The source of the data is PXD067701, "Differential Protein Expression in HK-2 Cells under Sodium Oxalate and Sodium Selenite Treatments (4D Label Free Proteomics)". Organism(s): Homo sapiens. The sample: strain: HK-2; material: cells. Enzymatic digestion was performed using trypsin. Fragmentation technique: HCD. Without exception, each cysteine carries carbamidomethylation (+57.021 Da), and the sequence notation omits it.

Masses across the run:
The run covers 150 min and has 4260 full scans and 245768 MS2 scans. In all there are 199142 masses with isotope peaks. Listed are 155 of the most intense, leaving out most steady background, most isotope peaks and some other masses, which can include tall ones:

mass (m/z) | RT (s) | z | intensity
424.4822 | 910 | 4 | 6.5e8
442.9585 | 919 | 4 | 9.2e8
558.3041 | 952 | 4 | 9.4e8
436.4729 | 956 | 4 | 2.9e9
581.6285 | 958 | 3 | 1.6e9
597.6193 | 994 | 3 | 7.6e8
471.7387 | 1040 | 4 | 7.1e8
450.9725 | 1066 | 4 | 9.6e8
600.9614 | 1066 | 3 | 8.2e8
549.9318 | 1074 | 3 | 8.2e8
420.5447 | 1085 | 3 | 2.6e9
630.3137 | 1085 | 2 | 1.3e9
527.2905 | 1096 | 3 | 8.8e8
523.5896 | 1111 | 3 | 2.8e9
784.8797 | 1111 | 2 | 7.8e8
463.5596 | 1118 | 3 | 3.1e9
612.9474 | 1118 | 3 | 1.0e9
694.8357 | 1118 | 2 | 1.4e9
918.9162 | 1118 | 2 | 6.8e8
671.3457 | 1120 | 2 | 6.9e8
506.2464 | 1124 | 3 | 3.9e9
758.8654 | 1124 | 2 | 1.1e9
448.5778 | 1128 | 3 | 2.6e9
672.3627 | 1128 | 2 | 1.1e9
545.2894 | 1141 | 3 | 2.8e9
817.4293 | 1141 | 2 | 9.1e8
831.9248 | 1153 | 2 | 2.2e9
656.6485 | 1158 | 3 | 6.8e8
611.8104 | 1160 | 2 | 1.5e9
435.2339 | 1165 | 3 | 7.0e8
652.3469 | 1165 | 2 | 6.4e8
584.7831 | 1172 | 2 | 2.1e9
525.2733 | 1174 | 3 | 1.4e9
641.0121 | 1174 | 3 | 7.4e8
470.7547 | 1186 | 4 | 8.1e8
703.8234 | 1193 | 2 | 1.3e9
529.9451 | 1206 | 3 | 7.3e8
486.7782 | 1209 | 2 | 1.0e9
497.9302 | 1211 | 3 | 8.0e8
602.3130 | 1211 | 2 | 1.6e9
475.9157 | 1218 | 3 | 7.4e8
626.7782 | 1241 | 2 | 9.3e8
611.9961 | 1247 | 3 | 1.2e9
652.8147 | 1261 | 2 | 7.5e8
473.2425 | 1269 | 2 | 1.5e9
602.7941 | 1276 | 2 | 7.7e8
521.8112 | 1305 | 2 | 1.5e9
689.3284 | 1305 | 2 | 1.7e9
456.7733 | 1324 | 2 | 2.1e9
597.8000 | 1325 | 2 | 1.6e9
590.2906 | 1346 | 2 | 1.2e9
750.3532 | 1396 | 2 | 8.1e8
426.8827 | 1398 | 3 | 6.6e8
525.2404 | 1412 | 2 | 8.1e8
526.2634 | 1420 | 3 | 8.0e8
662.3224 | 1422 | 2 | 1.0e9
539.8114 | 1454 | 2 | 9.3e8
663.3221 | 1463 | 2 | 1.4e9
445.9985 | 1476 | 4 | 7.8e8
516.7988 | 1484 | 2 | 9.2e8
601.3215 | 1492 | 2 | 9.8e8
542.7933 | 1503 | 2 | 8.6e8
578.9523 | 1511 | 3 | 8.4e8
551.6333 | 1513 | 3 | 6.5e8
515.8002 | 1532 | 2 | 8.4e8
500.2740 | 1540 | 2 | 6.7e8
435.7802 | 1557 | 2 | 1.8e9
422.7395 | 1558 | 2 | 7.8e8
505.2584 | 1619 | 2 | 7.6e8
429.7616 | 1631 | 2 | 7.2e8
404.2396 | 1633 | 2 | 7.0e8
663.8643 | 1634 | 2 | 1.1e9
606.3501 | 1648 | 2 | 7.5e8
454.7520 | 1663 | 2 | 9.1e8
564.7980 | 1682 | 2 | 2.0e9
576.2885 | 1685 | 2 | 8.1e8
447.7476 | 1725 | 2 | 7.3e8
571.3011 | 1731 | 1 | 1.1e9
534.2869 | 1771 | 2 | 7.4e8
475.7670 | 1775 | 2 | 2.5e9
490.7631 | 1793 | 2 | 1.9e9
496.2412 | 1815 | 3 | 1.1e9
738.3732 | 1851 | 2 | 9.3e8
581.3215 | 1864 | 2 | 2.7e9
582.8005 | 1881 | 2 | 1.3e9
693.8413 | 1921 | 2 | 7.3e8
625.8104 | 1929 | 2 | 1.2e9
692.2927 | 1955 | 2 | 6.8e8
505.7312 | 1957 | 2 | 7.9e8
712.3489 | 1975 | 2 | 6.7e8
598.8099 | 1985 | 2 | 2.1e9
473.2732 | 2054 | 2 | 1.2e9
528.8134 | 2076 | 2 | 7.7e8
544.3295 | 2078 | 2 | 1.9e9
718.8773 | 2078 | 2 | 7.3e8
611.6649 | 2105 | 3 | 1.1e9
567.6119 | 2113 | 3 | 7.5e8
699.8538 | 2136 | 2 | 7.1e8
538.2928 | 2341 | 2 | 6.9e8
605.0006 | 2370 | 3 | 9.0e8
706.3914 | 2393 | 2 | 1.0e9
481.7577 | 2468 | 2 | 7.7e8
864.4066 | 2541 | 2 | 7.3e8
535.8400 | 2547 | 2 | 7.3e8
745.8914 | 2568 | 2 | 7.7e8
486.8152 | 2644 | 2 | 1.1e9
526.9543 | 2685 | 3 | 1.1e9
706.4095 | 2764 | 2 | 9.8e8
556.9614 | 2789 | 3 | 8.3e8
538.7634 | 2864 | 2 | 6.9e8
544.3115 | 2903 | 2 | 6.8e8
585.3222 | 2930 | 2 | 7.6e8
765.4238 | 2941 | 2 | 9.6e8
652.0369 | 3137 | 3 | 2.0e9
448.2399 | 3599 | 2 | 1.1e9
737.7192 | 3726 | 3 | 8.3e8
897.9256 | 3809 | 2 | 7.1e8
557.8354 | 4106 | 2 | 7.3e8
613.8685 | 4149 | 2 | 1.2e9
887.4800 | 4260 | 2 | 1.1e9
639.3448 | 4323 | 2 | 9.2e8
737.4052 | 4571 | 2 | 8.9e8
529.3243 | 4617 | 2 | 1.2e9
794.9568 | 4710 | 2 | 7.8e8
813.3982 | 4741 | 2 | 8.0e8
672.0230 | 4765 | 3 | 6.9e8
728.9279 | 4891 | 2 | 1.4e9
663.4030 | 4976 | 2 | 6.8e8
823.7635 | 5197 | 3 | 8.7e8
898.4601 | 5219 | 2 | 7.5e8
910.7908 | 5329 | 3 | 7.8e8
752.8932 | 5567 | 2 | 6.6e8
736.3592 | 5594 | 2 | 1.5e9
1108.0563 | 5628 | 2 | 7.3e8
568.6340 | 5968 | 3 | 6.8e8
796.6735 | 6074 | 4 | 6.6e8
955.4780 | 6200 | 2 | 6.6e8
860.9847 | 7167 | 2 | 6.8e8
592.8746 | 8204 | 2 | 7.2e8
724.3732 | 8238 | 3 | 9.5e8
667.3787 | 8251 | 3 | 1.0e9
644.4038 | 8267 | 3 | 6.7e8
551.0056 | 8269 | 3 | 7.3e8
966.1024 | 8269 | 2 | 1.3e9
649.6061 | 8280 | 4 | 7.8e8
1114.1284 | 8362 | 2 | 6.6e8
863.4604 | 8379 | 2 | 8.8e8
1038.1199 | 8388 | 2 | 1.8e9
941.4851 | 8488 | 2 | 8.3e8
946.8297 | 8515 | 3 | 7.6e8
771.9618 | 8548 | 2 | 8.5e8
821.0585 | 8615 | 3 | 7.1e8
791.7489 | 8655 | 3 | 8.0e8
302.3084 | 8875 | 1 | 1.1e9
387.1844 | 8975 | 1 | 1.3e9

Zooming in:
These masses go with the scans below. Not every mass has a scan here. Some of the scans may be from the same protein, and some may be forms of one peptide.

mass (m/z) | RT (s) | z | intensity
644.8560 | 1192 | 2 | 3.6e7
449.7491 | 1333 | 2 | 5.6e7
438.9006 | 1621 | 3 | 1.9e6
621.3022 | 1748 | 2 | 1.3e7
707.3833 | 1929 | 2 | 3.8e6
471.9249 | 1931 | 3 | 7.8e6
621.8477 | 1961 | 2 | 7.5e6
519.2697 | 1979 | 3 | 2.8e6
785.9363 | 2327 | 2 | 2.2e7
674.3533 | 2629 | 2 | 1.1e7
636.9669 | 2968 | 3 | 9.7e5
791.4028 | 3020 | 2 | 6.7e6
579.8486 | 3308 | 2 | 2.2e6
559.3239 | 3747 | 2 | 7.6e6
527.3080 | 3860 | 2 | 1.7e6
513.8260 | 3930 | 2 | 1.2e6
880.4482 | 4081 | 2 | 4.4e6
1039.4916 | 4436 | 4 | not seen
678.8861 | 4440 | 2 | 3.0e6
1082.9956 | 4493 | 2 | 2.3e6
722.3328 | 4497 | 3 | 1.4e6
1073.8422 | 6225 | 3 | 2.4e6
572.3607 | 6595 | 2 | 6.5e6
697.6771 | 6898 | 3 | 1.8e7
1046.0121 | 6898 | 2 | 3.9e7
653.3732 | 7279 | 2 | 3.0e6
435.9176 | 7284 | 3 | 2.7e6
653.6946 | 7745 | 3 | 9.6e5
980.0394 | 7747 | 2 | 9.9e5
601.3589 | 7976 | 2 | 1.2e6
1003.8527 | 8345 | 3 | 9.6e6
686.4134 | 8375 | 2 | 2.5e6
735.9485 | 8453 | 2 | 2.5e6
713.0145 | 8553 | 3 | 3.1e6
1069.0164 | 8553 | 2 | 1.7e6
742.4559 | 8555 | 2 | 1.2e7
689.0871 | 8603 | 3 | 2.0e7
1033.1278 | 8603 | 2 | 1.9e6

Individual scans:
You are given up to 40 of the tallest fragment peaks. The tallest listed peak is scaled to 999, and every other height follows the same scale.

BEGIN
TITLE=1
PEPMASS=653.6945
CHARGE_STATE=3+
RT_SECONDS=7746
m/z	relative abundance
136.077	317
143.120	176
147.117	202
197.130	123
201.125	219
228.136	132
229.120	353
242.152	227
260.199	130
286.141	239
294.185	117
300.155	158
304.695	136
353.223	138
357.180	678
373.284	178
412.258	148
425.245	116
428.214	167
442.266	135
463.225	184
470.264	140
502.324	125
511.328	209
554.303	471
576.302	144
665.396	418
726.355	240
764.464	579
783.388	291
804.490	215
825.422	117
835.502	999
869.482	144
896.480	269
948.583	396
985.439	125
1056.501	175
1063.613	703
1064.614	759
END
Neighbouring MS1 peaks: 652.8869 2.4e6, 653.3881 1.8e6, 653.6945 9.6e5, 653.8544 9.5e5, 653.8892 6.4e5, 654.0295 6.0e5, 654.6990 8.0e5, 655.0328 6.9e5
Labelled peaks: y1 +K 147.117, y4 +PFY 554.303, y6 +GD 726.355, y7 +V 825.422, y8 +C 985.439, y9 +A 1056.501, b2 +VQ 228.136, b4 +AL 412.258, b5 +V 511.328, Y immonium 136.077
Leading candidate: VQALVPPVVACVGDPFYK, very strong, 98%
Protein: Cullin-associated NEDD8-dissociated protein 1 (CAND1, Q86VP6)

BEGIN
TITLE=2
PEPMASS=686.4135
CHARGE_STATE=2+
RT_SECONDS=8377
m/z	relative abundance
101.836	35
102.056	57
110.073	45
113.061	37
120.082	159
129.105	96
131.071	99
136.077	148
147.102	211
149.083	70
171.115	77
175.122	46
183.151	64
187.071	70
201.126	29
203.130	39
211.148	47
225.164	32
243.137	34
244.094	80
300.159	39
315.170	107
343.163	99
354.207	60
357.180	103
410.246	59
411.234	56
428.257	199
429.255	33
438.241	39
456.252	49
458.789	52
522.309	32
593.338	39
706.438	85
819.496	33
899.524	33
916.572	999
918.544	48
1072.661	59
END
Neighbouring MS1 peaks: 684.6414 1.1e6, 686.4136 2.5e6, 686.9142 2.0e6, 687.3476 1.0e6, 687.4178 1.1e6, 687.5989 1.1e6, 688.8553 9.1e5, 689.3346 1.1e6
Labelled peaks: y1 +R 175.122, y4 +SFL 522.309, y5 +A 593.338, y6 +L 706.438, y8 +PI 916.572, y8++ 458.789, y10 +GV 1072.661, b2 +LG 171.115, b3 +E 300.159, b4 +G 357.180, b5 +V 456.252, b5-H2O 438.241, a5 428.257, PI-CO internal 183.151, PI internal 211.148, GEG internal 244.094, GEGV internal 343.163, E immonium 102.056, F immonium 120.082
Leading candidate: LGEGVPILASFLR, very strong, 99%
Protein: Cullin-associated NEDD8-dissociated protein 1 (CAND1, Q86VP6)

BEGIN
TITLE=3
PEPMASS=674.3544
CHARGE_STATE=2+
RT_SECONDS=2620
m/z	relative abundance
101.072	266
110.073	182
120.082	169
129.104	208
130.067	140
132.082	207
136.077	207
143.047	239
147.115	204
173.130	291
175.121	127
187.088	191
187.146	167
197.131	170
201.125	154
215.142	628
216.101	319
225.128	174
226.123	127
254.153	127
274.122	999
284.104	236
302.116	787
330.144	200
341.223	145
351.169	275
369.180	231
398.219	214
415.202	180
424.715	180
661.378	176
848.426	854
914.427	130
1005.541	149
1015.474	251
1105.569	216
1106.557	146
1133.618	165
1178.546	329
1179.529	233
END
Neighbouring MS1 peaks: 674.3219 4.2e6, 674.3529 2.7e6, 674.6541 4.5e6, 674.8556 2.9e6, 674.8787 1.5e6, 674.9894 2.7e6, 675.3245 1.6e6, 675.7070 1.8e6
Labelled peaks: y1 +K 147.115, y7 848.426, y7++ 424.715, y10 +GSL 1105.569, y1-H2O 129.104, b2-H2O 225.128, b4-H2O 369.180, a2 215.142, Q immonium 101.072, F immonium 120.082
Leading candidate: ELGSLPQEAFEK, weak, 40%
Protein: Structural maintenance of chromosomes protein 3 (SMC3, Q9UQE7), if the peptide is right

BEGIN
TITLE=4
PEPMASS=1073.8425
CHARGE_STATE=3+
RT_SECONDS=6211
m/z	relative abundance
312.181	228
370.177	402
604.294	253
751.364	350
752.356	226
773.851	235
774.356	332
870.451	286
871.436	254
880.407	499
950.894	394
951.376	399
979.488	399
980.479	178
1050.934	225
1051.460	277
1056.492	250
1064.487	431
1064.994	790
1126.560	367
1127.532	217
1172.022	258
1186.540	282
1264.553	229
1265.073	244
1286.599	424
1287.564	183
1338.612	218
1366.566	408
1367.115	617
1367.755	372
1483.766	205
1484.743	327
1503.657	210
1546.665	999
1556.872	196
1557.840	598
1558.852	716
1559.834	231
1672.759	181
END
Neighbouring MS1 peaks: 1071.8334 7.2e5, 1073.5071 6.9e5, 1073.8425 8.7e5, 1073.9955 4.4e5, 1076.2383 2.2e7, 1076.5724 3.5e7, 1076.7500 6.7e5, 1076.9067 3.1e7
Labelled peaks: y2 +HR 312.181, y4 +YE 604.294, y5 +F 751.364, y6 +E 880.407, y7 +V 979.488, y8 +F 1126.560, y9 +C 1286.599, y11 +PY 1546.665, y11++ 773.851, y16++ 1051.460, y18++ +LQ 1172.022, y20++ +SV 1265.073, y21++ +F 1338.612, y22++ +G 1367.115, y25++ +SSV 1503.657, b4-H2O 370.177, y11++ iso1 774.356
Leading candidate: VNSSVGFSVLQHTSN[Deamidated]DPYCFVEFYEHR, strong, 85%
Protein: Isoform 2 of Nucleolysin TIAR (TIAL1, Q01085-2)

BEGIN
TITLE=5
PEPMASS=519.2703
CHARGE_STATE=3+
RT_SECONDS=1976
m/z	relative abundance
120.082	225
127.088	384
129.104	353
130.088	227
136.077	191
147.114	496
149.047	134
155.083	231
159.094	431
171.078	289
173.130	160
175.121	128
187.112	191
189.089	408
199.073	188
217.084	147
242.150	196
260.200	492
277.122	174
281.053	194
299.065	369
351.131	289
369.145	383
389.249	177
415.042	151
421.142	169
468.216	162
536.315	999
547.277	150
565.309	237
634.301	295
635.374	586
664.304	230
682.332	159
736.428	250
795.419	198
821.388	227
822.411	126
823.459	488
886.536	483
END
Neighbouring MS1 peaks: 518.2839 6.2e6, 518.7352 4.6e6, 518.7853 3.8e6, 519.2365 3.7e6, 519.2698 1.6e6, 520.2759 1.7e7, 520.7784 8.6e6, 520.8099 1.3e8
Labelled peaks: y1 +K 147.114, y5 565.309, b5 664.304, y1-H2O 129.104, y1-NH3 130.088, y5-H2O 547.277, F immonium 120.082, Y immonium 136.077
Leading candidate: YRDQTIVDPFSSK, weak, 40%
Protein: Structural maintenance of chromosomes protein 3 (SMC3, Q9UQE7), if the peptide is right

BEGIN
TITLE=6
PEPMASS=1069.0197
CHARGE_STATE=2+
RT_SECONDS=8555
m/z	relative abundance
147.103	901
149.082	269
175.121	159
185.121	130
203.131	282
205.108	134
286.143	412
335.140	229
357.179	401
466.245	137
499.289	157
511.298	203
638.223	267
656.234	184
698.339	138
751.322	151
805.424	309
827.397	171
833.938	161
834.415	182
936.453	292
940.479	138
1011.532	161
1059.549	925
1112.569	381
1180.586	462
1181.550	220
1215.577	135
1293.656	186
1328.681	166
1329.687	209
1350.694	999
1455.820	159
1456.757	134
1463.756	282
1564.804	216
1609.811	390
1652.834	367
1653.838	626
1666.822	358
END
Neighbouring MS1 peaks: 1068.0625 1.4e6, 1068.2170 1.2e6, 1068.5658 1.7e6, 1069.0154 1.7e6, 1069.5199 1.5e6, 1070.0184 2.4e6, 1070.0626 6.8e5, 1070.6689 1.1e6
Labelled peaks: y1 +R 175.121, y8 936.453, y10 +LM 1180.586, y11 +L 1293.656, y12 +G 1350.694, y13 +I 1463.756, y14 +T 1564.804, y4-NH3 499.289, b6-H2O 656.234
Leading candidate: EPGCETIGLLMSSMDDLIR, strong, 90%
Protein: Egl nine homolog 1 (EGLN1, Q9GZT9)

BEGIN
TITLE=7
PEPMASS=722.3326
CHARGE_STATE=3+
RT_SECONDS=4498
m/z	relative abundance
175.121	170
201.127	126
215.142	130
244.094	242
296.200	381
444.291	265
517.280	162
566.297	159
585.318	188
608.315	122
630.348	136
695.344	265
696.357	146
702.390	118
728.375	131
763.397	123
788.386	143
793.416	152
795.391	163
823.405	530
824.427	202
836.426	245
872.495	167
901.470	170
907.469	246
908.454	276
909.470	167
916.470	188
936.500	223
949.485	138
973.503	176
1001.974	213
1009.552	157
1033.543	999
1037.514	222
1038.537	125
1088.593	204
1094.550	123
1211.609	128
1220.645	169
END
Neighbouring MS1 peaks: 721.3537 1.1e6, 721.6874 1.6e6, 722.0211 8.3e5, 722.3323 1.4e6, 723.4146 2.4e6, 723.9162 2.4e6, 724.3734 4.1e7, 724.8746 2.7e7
Labelled peaks: y1 +R 175.121, y4 +DYL 566.297, y5 +E 695.344, y6 +Q 823.405, y7 +I 936.500, y8 +T 1037.514, y9 +G 1094.550
Leading candidate: FACFDEEATGTIQEDYLR, strong, 90%
Protein: Myosin regulatory light chain 12A (MYL12A, P19105) (or a close relative)

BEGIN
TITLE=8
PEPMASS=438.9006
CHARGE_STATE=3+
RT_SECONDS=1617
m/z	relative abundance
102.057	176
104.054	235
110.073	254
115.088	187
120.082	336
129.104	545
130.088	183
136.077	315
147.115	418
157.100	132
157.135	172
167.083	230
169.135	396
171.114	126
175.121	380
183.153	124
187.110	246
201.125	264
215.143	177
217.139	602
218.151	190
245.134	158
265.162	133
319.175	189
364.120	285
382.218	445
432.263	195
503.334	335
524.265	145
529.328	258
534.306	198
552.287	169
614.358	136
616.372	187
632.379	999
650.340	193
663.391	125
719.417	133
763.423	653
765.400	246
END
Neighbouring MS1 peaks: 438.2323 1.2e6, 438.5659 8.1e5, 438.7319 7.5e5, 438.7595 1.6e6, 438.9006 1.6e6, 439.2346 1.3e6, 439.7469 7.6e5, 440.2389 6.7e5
Labelled peaks: y1 +K 147.115, y2 +A 218.151, b5 552.287, y1-H2O 129.104, y1-NH3 130.088, y2-NH3 201.125, E immonium 102.057, M immonium 104.054, H immonium 110.073
Leading candidate: SHIDVITAEMAK, very weak, 35%
Protein: Structural maintenance of chromosomes protein 3 (SMC3, Q9UQE7), if the peptide is right

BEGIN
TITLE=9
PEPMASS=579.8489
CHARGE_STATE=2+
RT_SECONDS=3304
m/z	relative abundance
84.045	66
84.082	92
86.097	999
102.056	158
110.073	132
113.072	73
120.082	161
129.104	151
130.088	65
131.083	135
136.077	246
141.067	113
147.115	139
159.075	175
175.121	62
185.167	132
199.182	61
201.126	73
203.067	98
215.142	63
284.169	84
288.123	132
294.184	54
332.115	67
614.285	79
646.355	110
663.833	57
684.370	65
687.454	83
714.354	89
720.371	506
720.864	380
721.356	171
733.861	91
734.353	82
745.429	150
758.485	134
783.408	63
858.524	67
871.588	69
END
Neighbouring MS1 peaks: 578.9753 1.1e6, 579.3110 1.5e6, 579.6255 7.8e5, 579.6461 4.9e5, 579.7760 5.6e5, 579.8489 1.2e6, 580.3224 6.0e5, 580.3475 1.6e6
Labelled peaks: y1 +K 147.115, y7 758.485, b2 +SA 159.075, b3 +E 288.123, y1-H2O 129.104, y1-NH3 130.088, b2-H2O 141.067, a2 131.083, E-H2O immonium 84.045, K-NH3 immonium 84.082, L/I immonium 86.097, E immonium 102.056
Leading candidate: SAELALNVITK, weak, 55%
Protein: Cyclin-H (CCNH, P51946), if the peptide is right

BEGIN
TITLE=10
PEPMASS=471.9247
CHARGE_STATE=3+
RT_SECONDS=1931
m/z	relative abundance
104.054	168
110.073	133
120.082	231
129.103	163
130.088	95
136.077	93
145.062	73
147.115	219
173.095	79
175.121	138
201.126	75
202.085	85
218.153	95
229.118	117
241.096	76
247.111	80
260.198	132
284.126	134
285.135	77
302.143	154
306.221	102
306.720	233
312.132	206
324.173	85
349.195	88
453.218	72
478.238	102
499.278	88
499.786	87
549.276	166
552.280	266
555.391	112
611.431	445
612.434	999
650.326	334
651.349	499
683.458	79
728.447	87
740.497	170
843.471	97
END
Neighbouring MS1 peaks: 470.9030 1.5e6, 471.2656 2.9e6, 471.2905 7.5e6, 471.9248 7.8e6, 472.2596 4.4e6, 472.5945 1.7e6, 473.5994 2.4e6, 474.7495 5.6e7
Labelled peaks: y1 +K 147.115, y2 +A 218.153, y3 +M 349.195, y4 +E 478.238, y5 +A 549.276, y6 +T 650.326, b3 +VSH 324.173, b5 +ID 552.280, b6 +V 651.349, y1-H2O 129.103, y1-NH3 130.088, y2-NH3 201.126, SHID internal 453.218, M immonium 104.054, H immonium 110.073
Leading candidate: VSHIDVITAEMAK, very strong, 99%
Protein: Structural maintenance of chromosomes protein 3 (SMC3, Q9UQE7)

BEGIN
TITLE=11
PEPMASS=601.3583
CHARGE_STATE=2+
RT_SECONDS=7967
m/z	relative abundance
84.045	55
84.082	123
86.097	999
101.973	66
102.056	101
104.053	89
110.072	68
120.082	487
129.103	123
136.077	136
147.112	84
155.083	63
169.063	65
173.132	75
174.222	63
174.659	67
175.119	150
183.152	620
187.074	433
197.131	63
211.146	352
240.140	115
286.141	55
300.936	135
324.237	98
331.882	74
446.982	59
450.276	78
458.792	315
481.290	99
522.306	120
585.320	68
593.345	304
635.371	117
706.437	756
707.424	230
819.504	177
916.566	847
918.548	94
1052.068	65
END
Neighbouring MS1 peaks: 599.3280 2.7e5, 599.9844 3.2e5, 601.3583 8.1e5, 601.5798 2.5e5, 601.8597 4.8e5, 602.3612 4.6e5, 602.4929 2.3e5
Relative to scan 2, this peptide measures about 170.11 Da lighter. Shared peaks include that scan's y1, y4, y5, y6, y8 and y8++. Moved by the same mass: that scan's b4 to 187.074 (b2 here), b5 to 286.141 (b3 here).
Labelled peaks: y1 +R 175.119, y4 +SFL 522.306, y5 +A 593.345, y6 +L 706.437, y7 +I 819.504, y8 +P 916.566, y8++ 458.792, b2 +EG 187.074, b3 +V 286.141, y8-NH3++ 450.276, b2-H2O 169.063, a1 102.056, PI-CO internal 183.152, VP internal 197.131, PI internal 211.146, E-H2O immonium 84.045, L/I immonium 86.097, F immonium 120.082
Leading candidate: EGVPILASFLR, very strong, 99%
Protein: Cullin-associated NEDD8-dissociated protein 1 (CAND1, Q86VP6)

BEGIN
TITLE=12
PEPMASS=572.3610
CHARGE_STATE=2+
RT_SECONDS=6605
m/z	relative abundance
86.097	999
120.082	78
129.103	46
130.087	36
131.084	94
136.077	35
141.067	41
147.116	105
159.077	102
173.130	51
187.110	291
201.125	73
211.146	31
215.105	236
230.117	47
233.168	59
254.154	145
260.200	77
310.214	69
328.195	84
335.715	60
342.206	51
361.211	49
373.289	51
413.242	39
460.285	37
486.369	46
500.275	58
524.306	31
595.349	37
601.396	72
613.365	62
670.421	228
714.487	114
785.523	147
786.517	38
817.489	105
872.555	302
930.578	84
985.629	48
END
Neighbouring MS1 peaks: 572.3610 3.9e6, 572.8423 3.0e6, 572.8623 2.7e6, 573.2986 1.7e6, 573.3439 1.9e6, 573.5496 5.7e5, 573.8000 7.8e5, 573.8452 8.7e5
Labelled peaks: y1 +K 147.116, y2 +I 260.200, y3 +L 373.289, y4 +I 486.369, y5 +D 601.396, y6 +L 714.487, y7 +A 785.523, y8 +S 872.555, y9 +L 985.629, b2 +GT 159.077, y1-H2O 129.103, y1-NH3 130.087, b2-H2O 141.067, b3-H2O 254.154, a2 131.084, LS-CO internal 173.130, LS internal 201.125, LDI internal 342.206, ALDI internal 413.242, L/I immonium 86.097
Leading candidate: GTLSALDILIK, very strong, 99%
Protein: Cullin-associated NEDD8-dissociated protein 1 (CAND1, Q86VP6)

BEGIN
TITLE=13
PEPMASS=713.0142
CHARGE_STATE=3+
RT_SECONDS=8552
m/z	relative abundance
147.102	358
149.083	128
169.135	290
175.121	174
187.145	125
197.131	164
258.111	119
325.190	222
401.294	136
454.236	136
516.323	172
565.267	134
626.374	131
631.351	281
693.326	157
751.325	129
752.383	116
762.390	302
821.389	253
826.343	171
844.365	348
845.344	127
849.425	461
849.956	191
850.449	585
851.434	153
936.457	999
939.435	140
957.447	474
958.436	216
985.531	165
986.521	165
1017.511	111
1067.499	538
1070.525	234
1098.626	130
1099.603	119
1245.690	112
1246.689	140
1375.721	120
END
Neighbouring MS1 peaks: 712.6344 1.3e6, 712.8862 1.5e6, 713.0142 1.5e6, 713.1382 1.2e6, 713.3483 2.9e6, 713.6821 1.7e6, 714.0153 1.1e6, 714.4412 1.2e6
Labelled peaks: y1 +R 175.121, y3 +LI 401.294, y4 +D 516.323, y5 +D 631.351, y6 +M 762.390, y7 +S 849.425, y8 +S 936.457, y9 +M 1067.499, b8 844.365, b9 +L 957.447, b10 +L 1070.525, b8-H2O 826.343, b9-H2O 939.435
Leading candidate: EPGCETIGLLMSSMDDLIR, very strong, 99%
Protein: Egl nine homolog 1 (EGLN1, Q9GZT9)

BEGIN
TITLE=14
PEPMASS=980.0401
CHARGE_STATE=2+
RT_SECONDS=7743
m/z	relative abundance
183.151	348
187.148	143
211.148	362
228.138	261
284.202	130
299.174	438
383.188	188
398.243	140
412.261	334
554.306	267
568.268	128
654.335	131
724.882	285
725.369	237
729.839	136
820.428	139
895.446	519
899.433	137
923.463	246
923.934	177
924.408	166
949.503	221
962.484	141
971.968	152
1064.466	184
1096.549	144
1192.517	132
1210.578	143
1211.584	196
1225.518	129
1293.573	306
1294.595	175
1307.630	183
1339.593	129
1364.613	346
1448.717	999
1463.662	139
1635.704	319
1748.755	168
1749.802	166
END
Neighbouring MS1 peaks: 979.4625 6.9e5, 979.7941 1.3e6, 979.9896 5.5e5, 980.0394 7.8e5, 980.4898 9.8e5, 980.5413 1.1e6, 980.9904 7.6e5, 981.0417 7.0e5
The same neutral mass as scan 1, at another charge and at about the same time. The peaks in common include scan 1's b2, b4 and y4.
Labelled peaks: y4 554.306, y13++ 724.882, b2 +VQ 228.138, b3 +A 299.174, b4 +L 412.261, ALV internal 284.202
Leading candidate: VQALVPPVVACVGDPFYK, moderate, 65%
Protein: Cullin-associated NEDD8-dissociated protein 1 (CAND1, Q86VP6), if the peptide is right

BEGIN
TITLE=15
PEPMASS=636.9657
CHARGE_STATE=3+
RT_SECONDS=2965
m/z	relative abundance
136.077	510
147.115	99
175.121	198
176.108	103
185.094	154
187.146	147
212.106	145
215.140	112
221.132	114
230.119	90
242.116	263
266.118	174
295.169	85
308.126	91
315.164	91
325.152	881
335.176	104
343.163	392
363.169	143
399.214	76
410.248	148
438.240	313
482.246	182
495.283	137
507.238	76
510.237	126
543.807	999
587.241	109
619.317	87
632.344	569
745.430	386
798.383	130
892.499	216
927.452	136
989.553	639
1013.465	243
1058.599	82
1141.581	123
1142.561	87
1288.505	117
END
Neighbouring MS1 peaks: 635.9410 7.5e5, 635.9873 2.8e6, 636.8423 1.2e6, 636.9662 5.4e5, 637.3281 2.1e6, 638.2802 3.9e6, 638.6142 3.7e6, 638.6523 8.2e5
Labelled peaks: y1 +R 175.121, y3 +SH 399.214, y7 798.383, y10 +TLE 1141.581, y11-NH3++ 619.317, a2 221.132
Leading candidate: FTMDCITLEGDQVSHR, weak, 45%
Protein: Structural maintenance of chromosomes protein 3 (SMC3, Q9UQE7), if the peptide is right

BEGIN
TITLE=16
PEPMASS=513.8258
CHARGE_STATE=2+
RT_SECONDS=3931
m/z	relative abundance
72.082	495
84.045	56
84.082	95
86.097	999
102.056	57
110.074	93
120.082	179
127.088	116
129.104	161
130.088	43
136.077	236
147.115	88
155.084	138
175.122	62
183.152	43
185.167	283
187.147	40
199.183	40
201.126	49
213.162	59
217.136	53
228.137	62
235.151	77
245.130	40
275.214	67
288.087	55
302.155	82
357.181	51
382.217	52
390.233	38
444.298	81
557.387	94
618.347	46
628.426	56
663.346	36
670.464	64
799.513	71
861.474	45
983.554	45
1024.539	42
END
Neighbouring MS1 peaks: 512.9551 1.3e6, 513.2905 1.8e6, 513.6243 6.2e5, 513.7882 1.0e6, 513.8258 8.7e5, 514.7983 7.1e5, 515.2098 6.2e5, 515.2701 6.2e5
Labelled peaks: y1 +R 175.122, y4 +GLV 444.298, y5 +I 557.387, y6 +L 670.464, y7 +E 799.513, b2 +LN 228.137, b3 +E 357.181, LV-CO internal 185.167, LV internal 213.162, V immonium 72.082, E-H2O immonium 84.045, L/I immonium 86.097, E immonium 102.056
Leading candidate: LNELIGLVR, moderate, 80%
Protein: Cullin-associated NEDD8-dissociated protein 1 (CAND1, Q86VP6), if the peptide is right

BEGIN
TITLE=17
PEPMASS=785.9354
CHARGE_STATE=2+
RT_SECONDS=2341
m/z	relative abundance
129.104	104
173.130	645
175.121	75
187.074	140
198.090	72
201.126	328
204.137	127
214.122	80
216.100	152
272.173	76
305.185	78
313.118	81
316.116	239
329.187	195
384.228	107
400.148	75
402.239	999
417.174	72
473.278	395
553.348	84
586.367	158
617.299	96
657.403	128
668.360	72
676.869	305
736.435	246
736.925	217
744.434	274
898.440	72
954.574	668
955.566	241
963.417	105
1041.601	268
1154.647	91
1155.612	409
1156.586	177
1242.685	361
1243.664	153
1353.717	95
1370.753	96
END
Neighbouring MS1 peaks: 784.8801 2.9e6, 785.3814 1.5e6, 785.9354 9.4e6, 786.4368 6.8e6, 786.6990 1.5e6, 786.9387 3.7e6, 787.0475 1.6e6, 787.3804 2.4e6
Labelled peaks: y2 +GK 204.137, y3 +T 305.185, y4 +P 402.239, y5 +A 473.278, y6 +L 586.367, y7 +A 657.403, y8 +S 744.434, y10 +PI 954.574, y11 +S 1041.601, y13 +SN 1242.685, y14 +Q 1370.753, b2 +TV 201.126, b3 +Q 329.187, b6 +SNS 617.299, y1-H2O 129.104, y4-H2O 384.228, y14-NH3 1353.717, y14-H2O++ 676.869, a2 173.130, QS-H2O internal 198.090, QS internal 216.100
Leading candidate: TVQSNSPISALAPTGK, very strong, 99%
Protein: Vesicle-associated membrane protein-associated protein B/C (VAPB, O95292)

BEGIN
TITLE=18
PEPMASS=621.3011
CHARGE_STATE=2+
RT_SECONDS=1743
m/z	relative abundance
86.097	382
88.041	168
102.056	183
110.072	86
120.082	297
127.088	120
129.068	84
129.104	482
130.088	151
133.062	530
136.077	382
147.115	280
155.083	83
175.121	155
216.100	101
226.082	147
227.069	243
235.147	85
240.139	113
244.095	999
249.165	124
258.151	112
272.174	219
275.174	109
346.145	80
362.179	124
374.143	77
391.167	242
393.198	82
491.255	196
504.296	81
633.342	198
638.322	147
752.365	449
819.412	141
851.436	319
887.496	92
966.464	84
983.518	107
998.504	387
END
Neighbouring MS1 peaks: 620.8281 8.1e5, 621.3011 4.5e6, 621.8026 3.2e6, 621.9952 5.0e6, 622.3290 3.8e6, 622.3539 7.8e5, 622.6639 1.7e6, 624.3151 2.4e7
Labelled peaks: y1 +K 147.115, y2 +Q 275.174, y4 +SE 491.255, y5 +F 638.322, y6 +N 752.365, y7 +V 851.436, y8 +F 998.504, b2 +DQ 244.095, b3 +F 391.167, y1-H2O 129.104, y1-NH3 130.088, y2-NH3 258.151, b2-H2O 226.082, b2-NH3 227.069, b3-NH3 374.143, a1 88.041, a2 216.100, E immonium 102.056, F immonium 120.082
Leading candidate: DQFVNFSEQK, very strong, 99%
Protein: Structural maintenance of chromosomes protein 3 (SMC3, Q9UQE7)

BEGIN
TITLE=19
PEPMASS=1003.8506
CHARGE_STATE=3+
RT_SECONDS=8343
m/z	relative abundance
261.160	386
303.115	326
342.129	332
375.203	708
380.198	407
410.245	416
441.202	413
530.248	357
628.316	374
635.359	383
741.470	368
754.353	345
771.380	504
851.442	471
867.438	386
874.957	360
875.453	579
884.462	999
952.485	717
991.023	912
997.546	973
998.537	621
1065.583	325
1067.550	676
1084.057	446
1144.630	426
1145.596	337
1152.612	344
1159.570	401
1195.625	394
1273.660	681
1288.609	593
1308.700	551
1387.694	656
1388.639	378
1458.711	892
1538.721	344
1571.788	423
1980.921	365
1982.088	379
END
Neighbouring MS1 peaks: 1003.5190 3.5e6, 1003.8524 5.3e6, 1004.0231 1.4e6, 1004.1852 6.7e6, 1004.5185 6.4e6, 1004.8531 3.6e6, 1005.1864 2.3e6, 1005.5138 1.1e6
Labelled peaks: y5 628.316, y11 1159.570, y12 +E 1288.609, y13 +V 1387.694, y14 +A 1458.711, y15 +I 1571.788, y19++ 991.023, y20++ +W 1084.057, b6 530.248, b5-H2O 441.202, b8-H2O 754.353, CAA internal 303.115, PALQ internal 410.245
Leading candidate: AGVCAALEAWPALQIAVENGFGGVHSQEK, strong, 90%
Protein: Pre-rRNA-processing protein TSR2 homolog (TSR2, Q969E8)

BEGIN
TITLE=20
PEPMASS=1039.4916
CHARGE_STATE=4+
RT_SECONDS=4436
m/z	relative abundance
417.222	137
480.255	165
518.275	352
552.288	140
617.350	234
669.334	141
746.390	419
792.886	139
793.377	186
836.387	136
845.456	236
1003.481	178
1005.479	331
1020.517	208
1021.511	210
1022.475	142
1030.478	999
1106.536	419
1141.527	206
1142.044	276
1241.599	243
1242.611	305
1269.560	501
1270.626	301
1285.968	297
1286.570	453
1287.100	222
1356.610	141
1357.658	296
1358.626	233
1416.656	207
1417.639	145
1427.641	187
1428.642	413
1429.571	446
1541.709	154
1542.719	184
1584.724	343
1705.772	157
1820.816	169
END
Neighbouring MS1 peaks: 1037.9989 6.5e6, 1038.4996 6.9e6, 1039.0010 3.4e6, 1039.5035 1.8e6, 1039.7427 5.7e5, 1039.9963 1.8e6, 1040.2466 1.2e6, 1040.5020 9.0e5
Labelled peaks: y4 417.222, y5 +T 518.275, y7 +EV 746.390, y8 +V 845.456, y9 +C 1005.479, y10 +T 1106.536, y12 +FY 1416.656, y14 +PA 1584.724, y14++ 792.886, b9 1020.517, b18++ 1003.481, b18+++ 669.334, b20++ +FE 1141.527, b13-NH3 1417.639
Leading candidate: KGINQHVQN[Deamidated]GYHGIVMNNFECEPAFYTCVEVTAGNR, weak, 60%; alternatively KGIN[Deamidated]QHVQNGYHGIVMNNFECEPAFYTCVEVTAGNR, very weak, 10%; alternatively KGINQHVQNGYHGIVMNN[Deamidated]FECEPAFYTCVEVTAGNR, very weak, 5%
Protein: Structural maintenance of chromosomes protein 3 (SMC3, Q9UQE7), if the peptide is right

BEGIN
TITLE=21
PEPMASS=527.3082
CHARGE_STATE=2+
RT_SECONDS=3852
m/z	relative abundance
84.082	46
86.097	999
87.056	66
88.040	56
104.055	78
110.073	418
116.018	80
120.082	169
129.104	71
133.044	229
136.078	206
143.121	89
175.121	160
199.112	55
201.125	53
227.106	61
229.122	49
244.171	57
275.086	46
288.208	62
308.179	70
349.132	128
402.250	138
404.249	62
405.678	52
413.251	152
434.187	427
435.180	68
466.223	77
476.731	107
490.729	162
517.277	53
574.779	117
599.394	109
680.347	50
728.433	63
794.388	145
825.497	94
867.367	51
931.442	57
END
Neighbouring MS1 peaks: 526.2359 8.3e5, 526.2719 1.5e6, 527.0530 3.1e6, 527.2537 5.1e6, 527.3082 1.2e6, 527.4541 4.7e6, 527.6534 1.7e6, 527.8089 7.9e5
Labelled peaks: y1 +R 175.121, y5 599.394, y6 +E 728.433, y7 +P 825.497, y7++ 413.251, b2 +ID 229.122, y7-H2O++ 404.249, a2 201.125, L/I immonium 86.097, D immonium 88.040
Leading candidate: IDPETLLPR, moderate, 65%
Protein: Cullin-associated NEDD8-dissociated protein 1 (CAND1, Q86VP6), if the peptide is right

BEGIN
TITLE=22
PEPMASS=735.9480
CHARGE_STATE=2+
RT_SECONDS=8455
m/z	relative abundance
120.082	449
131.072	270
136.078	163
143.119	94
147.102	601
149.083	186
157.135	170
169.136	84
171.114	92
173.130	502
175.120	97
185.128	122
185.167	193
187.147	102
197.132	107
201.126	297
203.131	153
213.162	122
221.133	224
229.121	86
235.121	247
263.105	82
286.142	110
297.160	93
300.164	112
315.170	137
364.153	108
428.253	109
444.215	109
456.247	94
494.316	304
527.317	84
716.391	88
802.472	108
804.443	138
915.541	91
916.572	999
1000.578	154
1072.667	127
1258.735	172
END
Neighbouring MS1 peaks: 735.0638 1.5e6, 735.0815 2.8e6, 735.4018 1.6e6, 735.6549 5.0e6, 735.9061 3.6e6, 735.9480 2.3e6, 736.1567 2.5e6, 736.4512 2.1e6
Against scan 2, this peptide measures about 99.07 Da heavier. Shared peaks include that scan's y1, y8 and y10. Moved by the same mass: scan 2's b4 to 456.247 (b5 here).
Labelled peaks: y1 +R 175.120, y8 916.572, y10 +GV 1072.667, y12 +GE 1258.735, b2 +VL 213.162, b5 +GEG 456.247, a2 185.167, a5 428.253, EGV internal 286.142, F immonium 120.082
Leading candidate: VLGEGVPILASFLR, moderate, 80%
Protein: Cullin-associated NEDD8-dissociated protein 1 (CAND1, Q86VP6), if the peptide is right

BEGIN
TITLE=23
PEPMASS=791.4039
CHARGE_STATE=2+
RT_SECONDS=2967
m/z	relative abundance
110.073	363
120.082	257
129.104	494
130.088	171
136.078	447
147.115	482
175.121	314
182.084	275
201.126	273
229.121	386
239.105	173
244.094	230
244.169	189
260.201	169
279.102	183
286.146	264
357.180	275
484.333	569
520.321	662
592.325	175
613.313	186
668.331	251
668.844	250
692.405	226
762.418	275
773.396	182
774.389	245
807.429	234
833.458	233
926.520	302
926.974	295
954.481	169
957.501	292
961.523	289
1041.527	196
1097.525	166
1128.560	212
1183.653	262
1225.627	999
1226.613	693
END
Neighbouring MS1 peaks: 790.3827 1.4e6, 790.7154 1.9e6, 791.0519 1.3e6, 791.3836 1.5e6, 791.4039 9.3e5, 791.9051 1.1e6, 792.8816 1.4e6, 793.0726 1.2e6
Labelled peaks: y1 +K 147.115, y2 +I 260.201, y4 +PY 520.321, y6 +AT 692.405, y7 +D 807.429, y8 +F 954.481, y9 +S 1041.527, y10 +S 1128.560, y11 +P 1225.627, y11++ 613.313, b2 +LD 229.121, b3 +Q 357.180, y1-H2O 129.104, y1-NH3 130.088, y12-H2O++ 668.331, y12-NH3++ 668.844, a2 201.126, DQ internal 244.094, F immonium 120.082, Y immonium 136.078
Leading candidate: LDQPSSFDATPYIK, very strong, 99%
Protein: Cullin-associated NEDD8-dissociated protein 1 (CAND1, Q86VP6)

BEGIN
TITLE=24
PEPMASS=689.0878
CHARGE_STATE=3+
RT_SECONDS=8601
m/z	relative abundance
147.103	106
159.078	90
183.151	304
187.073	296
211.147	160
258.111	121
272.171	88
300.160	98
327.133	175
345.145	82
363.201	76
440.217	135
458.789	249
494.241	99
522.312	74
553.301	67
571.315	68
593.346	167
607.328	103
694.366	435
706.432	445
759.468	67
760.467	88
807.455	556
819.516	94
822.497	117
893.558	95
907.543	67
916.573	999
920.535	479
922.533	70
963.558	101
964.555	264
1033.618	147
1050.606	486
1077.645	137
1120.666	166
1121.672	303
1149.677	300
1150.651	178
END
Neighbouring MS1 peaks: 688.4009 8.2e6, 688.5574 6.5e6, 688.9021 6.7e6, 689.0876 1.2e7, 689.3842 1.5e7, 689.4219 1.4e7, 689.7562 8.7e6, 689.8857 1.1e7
Compared with scan 2, this peptide measures about 693.43 Da heavier. Recurring here: that scan's y4, y5, y6, y8 and y8++. Moved by the same mass: scan 2's b4 to 1050.606 (b10 here), b5 to 1149.677 (b11 here).
Labelled peaks: y4 522.312, y5 +A 593.346, y6 +L 706.432, y7 +I 819.516, y8 +P 916.573, y8++ 458.789, b10 1050.606, b11 +V 1149.677, AS internal 159.078, PI-CO internal 183.151, GE internal 187.073, PI internal 211.147, LGE internal 300.160, PVLGEG internal 553.301
Leading candidate: IDLRPVLGEGVPILASFLR, strong, 90%
Protein: Cullin-associated NEDD8-dissociated protein 1 (CAND1, Q86VP6)

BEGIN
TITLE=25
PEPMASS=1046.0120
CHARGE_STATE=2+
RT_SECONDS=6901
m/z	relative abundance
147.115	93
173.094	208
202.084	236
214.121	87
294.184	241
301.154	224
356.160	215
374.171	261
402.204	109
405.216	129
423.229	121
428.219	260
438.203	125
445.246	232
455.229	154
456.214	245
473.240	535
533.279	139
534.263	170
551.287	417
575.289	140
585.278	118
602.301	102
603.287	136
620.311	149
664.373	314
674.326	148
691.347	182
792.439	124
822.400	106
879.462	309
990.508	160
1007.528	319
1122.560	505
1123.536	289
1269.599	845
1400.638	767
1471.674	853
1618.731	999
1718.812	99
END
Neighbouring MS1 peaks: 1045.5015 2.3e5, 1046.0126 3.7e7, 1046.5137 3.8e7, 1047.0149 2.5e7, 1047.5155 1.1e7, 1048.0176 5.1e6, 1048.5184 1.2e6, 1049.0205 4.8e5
Labelled peaks: y1 +K 147.115, y2 +F 294.184, y3 +E 423.229, y4 +Q 551.287, y5 +I 664.373, y6 +Q 792.439, y7 +S 879.462, y8 +Q 1007.528, y9 +D 1122.560, y10 +F 1269.599, y11 +M 1400.638, y12 +A 1471.674, b2 +AT 173.094, b4 +SN 374.171, b5 +V 473.240, b6 +F 620.311, b7 +A 691.347, b8 +M 822.400, y3-H2O 405.216, y4-H2O 533.279, y4-NH3 534.263, y8-NH3 990.508, b4-H2O 356.160, b5-H2O 455.229, b5-NH3 456.214, b6-H2O 602.301, b6-NH3 603.287, b7-NH3 674.326, a5 445.246, SN internal 202.084, NV internal 214.121, SNV internal 301.154, TSNV internal 402.204
Leading candidate: ATSNVFAMFDQSQIQEFK, very strong, 99%
Protein: Myosin regulatory light chain 12A (MYL12A, P19105) (or a close relative)

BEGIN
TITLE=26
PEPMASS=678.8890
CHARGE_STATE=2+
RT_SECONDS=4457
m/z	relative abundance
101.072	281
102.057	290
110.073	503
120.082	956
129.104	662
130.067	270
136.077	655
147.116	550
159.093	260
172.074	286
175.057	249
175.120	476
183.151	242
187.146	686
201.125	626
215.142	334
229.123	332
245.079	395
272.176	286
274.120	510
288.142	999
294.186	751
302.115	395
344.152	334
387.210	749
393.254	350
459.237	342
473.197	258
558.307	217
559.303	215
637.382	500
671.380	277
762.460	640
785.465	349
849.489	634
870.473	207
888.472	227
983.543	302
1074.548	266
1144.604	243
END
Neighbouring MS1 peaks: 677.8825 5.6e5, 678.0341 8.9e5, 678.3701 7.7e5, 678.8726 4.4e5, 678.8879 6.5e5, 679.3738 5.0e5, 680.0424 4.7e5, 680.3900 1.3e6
Labelled peaks: y1 +R 175.120, y7 870.473, y8 +L 983.543, E immonium 102.057, Y immonium 136.077
Leading candidate: YPILENPEILR, strong, 85%; alternatively QLGDREKELIR, very weak, 5%
Protein: Cyclin-H (CCNH, P51946)

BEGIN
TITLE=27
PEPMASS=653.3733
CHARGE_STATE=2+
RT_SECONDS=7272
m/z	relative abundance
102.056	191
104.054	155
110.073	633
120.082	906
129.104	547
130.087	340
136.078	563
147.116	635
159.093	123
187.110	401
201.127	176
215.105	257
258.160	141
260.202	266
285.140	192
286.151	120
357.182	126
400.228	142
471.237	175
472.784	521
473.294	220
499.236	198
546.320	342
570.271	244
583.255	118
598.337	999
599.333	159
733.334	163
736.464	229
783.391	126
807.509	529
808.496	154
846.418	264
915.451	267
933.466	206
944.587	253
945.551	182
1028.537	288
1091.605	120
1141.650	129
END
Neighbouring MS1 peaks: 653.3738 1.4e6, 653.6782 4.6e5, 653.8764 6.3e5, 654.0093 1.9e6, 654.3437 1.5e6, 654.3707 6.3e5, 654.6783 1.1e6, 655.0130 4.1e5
Labelled peaks: y1 +K 147.116, y2 +L 260.202, y6 736.464, y7 +A 807.509, y8++ +H 472.784, y9++ +F 546.320, b2 +DV 215.105, b4 +FH 499.236, b5 +A 570.271, b6 +Y 733.334, b7 +L 846.418, b8 +S 933.466, y1-H2O 129.104, y1-NH3 130.087, b8-H2O 915.451, b9-H2O 1028.537, a2 187.110, a4 471.237, LS internal 201.127, H immonium 110.073, F immonium 120.082, Y immonium 136.078
Leading candidate: DVFHAYLSLLK, very strong, 99%
Protein: Cullin-associated NEDD8-dissociated protein 1 (CAND1, Q86VP6)

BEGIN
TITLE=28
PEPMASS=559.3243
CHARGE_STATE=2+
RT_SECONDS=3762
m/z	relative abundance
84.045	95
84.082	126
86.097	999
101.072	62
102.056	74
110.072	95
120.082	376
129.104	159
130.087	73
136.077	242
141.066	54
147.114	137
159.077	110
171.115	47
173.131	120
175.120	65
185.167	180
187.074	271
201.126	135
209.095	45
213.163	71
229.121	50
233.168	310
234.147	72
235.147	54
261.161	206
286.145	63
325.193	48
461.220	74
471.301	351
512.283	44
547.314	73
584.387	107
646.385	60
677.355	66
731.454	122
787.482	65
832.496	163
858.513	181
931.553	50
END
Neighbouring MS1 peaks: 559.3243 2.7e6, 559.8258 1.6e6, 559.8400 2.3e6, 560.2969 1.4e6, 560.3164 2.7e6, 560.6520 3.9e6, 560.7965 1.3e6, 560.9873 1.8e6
Labelled peaks: y1 +K 147.114, y2 +N 261.161, y4 +PL 471.301, y5 +L 584.387, y6 +F 731.454, y7 +T 832.496, y8 +V 931.553, b2 +GE 187.074, b3 +V 286.145, y1-H2O 129.104, y1-NH3 130.087, a2 159.077, VT-CO internal 173.131, VT internal 201.126, EV internal 229.121, PLN internal 325.193, E-H2O immonium 84.045, K-NH3 immonium 84.082, L/I immonium 86.097, E immonium 102.056, F immonium 120.082
Leading candidate: GEVTFLPLNK, very strong, 99%
Protein: Structural maintenance of chromosomes protein 3 (SMC3, Q9UQE7)

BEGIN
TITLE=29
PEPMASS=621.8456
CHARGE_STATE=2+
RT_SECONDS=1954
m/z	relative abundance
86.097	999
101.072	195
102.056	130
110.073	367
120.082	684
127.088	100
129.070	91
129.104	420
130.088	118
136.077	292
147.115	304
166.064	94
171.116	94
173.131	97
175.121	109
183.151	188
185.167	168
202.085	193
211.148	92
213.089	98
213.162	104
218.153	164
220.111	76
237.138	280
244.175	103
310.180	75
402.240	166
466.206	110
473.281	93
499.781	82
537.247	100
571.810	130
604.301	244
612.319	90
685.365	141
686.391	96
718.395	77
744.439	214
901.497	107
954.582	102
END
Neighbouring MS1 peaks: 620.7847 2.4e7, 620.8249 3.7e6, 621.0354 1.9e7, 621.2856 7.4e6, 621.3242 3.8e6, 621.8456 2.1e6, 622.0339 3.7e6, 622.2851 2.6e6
Compared with scan 17, the neutral mass is about 328.18 Da lighter. Recurring here: that scan's y4, y5, y8 and y10.
Labelled peaks: y1 +K 147.115, y4 +PTG 402.240, y5 +A 473.281, y8 +SAL 744.439, y10 +PI 954.582, b2 +SN 202.085, y1-H2O 129.104, y1-NH3 130.088, L/I immonium 86.097
Leading candidate: SNSPISALAPTGK, strong, 85%
Protein: Vesicle-associated membrane protein-associated protein B/C (VAPB, O95292)

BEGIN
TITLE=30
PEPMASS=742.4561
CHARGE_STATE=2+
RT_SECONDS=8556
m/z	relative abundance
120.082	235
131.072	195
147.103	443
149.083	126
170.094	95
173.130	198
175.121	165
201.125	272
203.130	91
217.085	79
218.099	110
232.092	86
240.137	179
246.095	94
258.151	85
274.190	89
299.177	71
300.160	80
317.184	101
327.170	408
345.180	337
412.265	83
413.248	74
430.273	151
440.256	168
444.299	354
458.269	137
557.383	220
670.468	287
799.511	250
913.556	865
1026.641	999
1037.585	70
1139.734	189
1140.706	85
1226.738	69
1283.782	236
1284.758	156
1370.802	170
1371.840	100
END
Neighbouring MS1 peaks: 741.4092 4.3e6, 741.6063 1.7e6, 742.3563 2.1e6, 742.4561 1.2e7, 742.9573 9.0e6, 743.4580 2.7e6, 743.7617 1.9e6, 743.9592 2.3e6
Labelled peaks: y1 +R 175.121, y2 +V 274.190, y4 +GL 444.299, y5 +I 557.383, y6 +L 670.468, y7 +E 799.511, y8 +N 913.556, y9 +L 1026.641, y10 +I 1139.734, y12 +GS 1283.782, y13 +S 1370.802, b2 +IS 201.125, b4 +GS 345.180, b5 +I 458.269, b3-H2O 240.137, b4-H2O 327.170, b5-H2O 440.256, a2 173.130, a4 317.184, a5 430.273
Leading candidate: ISGSILNELIGLVR, very strong, 99%
Protein: Cullin-associated NEDD8-dissociated protein 1 (CAND1, Q86VP6)

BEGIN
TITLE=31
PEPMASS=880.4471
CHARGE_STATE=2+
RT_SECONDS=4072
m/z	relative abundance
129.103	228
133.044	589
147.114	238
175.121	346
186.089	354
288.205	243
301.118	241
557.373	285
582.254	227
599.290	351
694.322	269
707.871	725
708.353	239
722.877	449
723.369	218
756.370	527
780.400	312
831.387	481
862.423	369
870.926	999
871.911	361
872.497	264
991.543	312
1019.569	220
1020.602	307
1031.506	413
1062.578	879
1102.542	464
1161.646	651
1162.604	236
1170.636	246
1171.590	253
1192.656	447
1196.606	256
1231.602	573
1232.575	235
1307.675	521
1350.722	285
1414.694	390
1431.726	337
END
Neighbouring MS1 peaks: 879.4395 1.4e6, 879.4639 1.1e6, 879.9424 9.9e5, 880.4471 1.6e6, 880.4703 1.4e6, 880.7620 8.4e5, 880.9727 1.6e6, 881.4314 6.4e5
Labelled peaks: y1 +R 175.121, y6 694.322, y7 +H 831.387, y9 +SL 1031.506, y10 +A 1102.542
Leading candidate: SLQSLEASLHAMESTR, strong, 90%
Protein: Structural maintenance of chromosomes protein 3 (SMC3, Q9UQE7)

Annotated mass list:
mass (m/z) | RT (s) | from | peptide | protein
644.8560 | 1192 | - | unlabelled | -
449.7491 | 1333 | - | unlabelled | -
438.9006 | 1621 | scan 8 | SHIDVITAEMAK (only a guess) | SMC3, if the peptide is right
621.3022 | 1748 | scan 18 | DQFVNFSEQK | SMC3
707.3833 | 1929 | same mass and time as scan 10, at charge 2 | VSHIDVITAEMAK | SMC3
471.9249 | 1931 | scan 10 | VSHIDVITAEMAK | SMC3
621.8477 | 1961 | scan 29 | SNSPISALAPTGK | VAPB
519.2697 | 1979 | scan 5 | YRDQTIVDPFSSK (only a guess) | SMC3, if the peptide is right
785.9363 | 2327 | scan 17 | TVQSNSPISALAPTGK | VAPB
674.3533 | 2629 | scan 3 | ELGSLPQEAFEK (only a guess) | SMC3, if the peptide is right
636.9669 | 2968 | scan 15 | FTMDCITLEGDQVSHR (only a guess) | SMC3, if the peptide is right
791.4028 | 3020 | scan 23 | LDQPSSFDATPYIK | CAND1
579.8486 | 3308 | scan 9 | SAELALNVITK (uncertain) | CCNH, if the peptide is right
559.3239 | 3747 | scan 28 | GEVTFLPLNK | SMC3
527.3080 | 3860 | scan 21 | IDPETLLPR (uncertain) | CAND1, if the peptide is right
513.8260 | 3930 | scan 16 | LNELIGLVR (uncertain) | CAND1, if the peptide is right
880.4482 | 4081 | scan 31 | SLQSLEASLHAMESTR | SMC3
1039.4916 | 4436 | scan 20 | KGINQHVQN[Deamidated]GYHGIVMNNFECEPAFYTCVEVTAGNR (uncertain) | SMC3, if the peptide is right
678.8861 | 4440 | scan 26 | YPILENPEILR | CCNH
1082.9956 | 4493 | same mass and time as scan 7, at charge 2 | FACFDEEATGTIQEDYLR | MYL12A (or a close relative)
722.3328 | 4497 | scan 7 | FACFDEEATGTIQEDYLR | MYL12A (or a close relative)
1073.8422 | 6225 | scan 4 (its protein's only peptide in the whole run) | VNSSVGFSVLQHTSN[Deamidated]DPYCFVEFYEHR | TIAL1 (rests on one peptide)
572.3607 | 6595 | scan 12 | GTLSALDILIK | CAND1
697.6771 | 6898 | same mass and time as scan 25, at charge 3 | ATSNVFAMFDQSQIQEFK | MYL12A (or a close relative)
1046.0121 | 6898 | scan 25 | ATSNVFAMFDQSQIQEFK | MYL12A (or a close relative)
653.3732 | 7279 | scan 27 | DVFHAYLSLLK | CAND1
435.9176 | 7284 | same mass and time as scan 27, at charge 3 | DVFHAYLSLLK | CAND1
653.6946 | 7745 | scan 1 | VQALVPPVVACVGDPFYK | CAND1
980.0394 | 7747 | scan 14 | VQALVPPVVACVGDPFYK (uncertain) | CAND1, if the peptide is right
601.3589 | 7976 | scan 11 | EGVPILASFLR | CAND1
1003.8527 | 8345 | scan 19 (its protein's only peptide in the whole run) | AGVCAALEAWPALQIAVENGFGGVHSQEK | TSR2 (rests on one peptide)
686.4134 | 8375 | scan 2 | LGEGVPILASFLR | CAND1
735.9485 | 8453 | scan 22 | VLGEGVPILASFLR (uncertain) | CAND1, if the peptide is right
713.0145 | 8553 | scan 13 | EPGCETIGLLMSSMDDLIR | EGLN1
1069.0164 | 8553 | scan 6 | EPGCETIGLLMSSMDDLIR | EGLN1
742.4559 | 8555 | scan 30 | ISGSILNELIGLVR | CAND1
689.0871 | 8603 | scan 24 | IDLRPVLGEGVPILASFLR | CAND1
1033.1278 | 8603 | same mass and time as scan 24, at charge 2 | IDLRPVLGEGVPILASFLR | CAND1

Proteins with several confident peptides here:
- Scans 1, 2, 11, 12, 23, 24, 27 and 30: 8 peptides of Cullin-associated NEDD8-dissociated protein 1 (CAND1, Q86VP6). These scans cover residues 393-403, 517-534, 553-566, 642-660, 669-679 and 730-743 of its 1230 residues. Scans 14, 16, 21 and 22 may belong here too.
- Scans 7 and 25: 2 peptides of Myosin regulatory light chain 12A (MYL12A, P19105). These scans cover residues 17-34 and 106-123 of its 171 residues. Each could also come from a close relative.
- Scans 10, 18, 28 and 31: 4 peptides of Structural maintenance of chromosomes protein 3 (SMC3, Q9UQE7). These scans cover residues 583-592, 759-774, 988-997 and 1195-1207 of its 1217 residues. Scans 3, 5, 8, 15 and 20 may belong here too.
- Scans 17 and 29: 2 peptides of Vesicle-associated membrane protein-associated protein B/C (VAPB, O95292). These scans cover residues 201-216 of its 243 residues.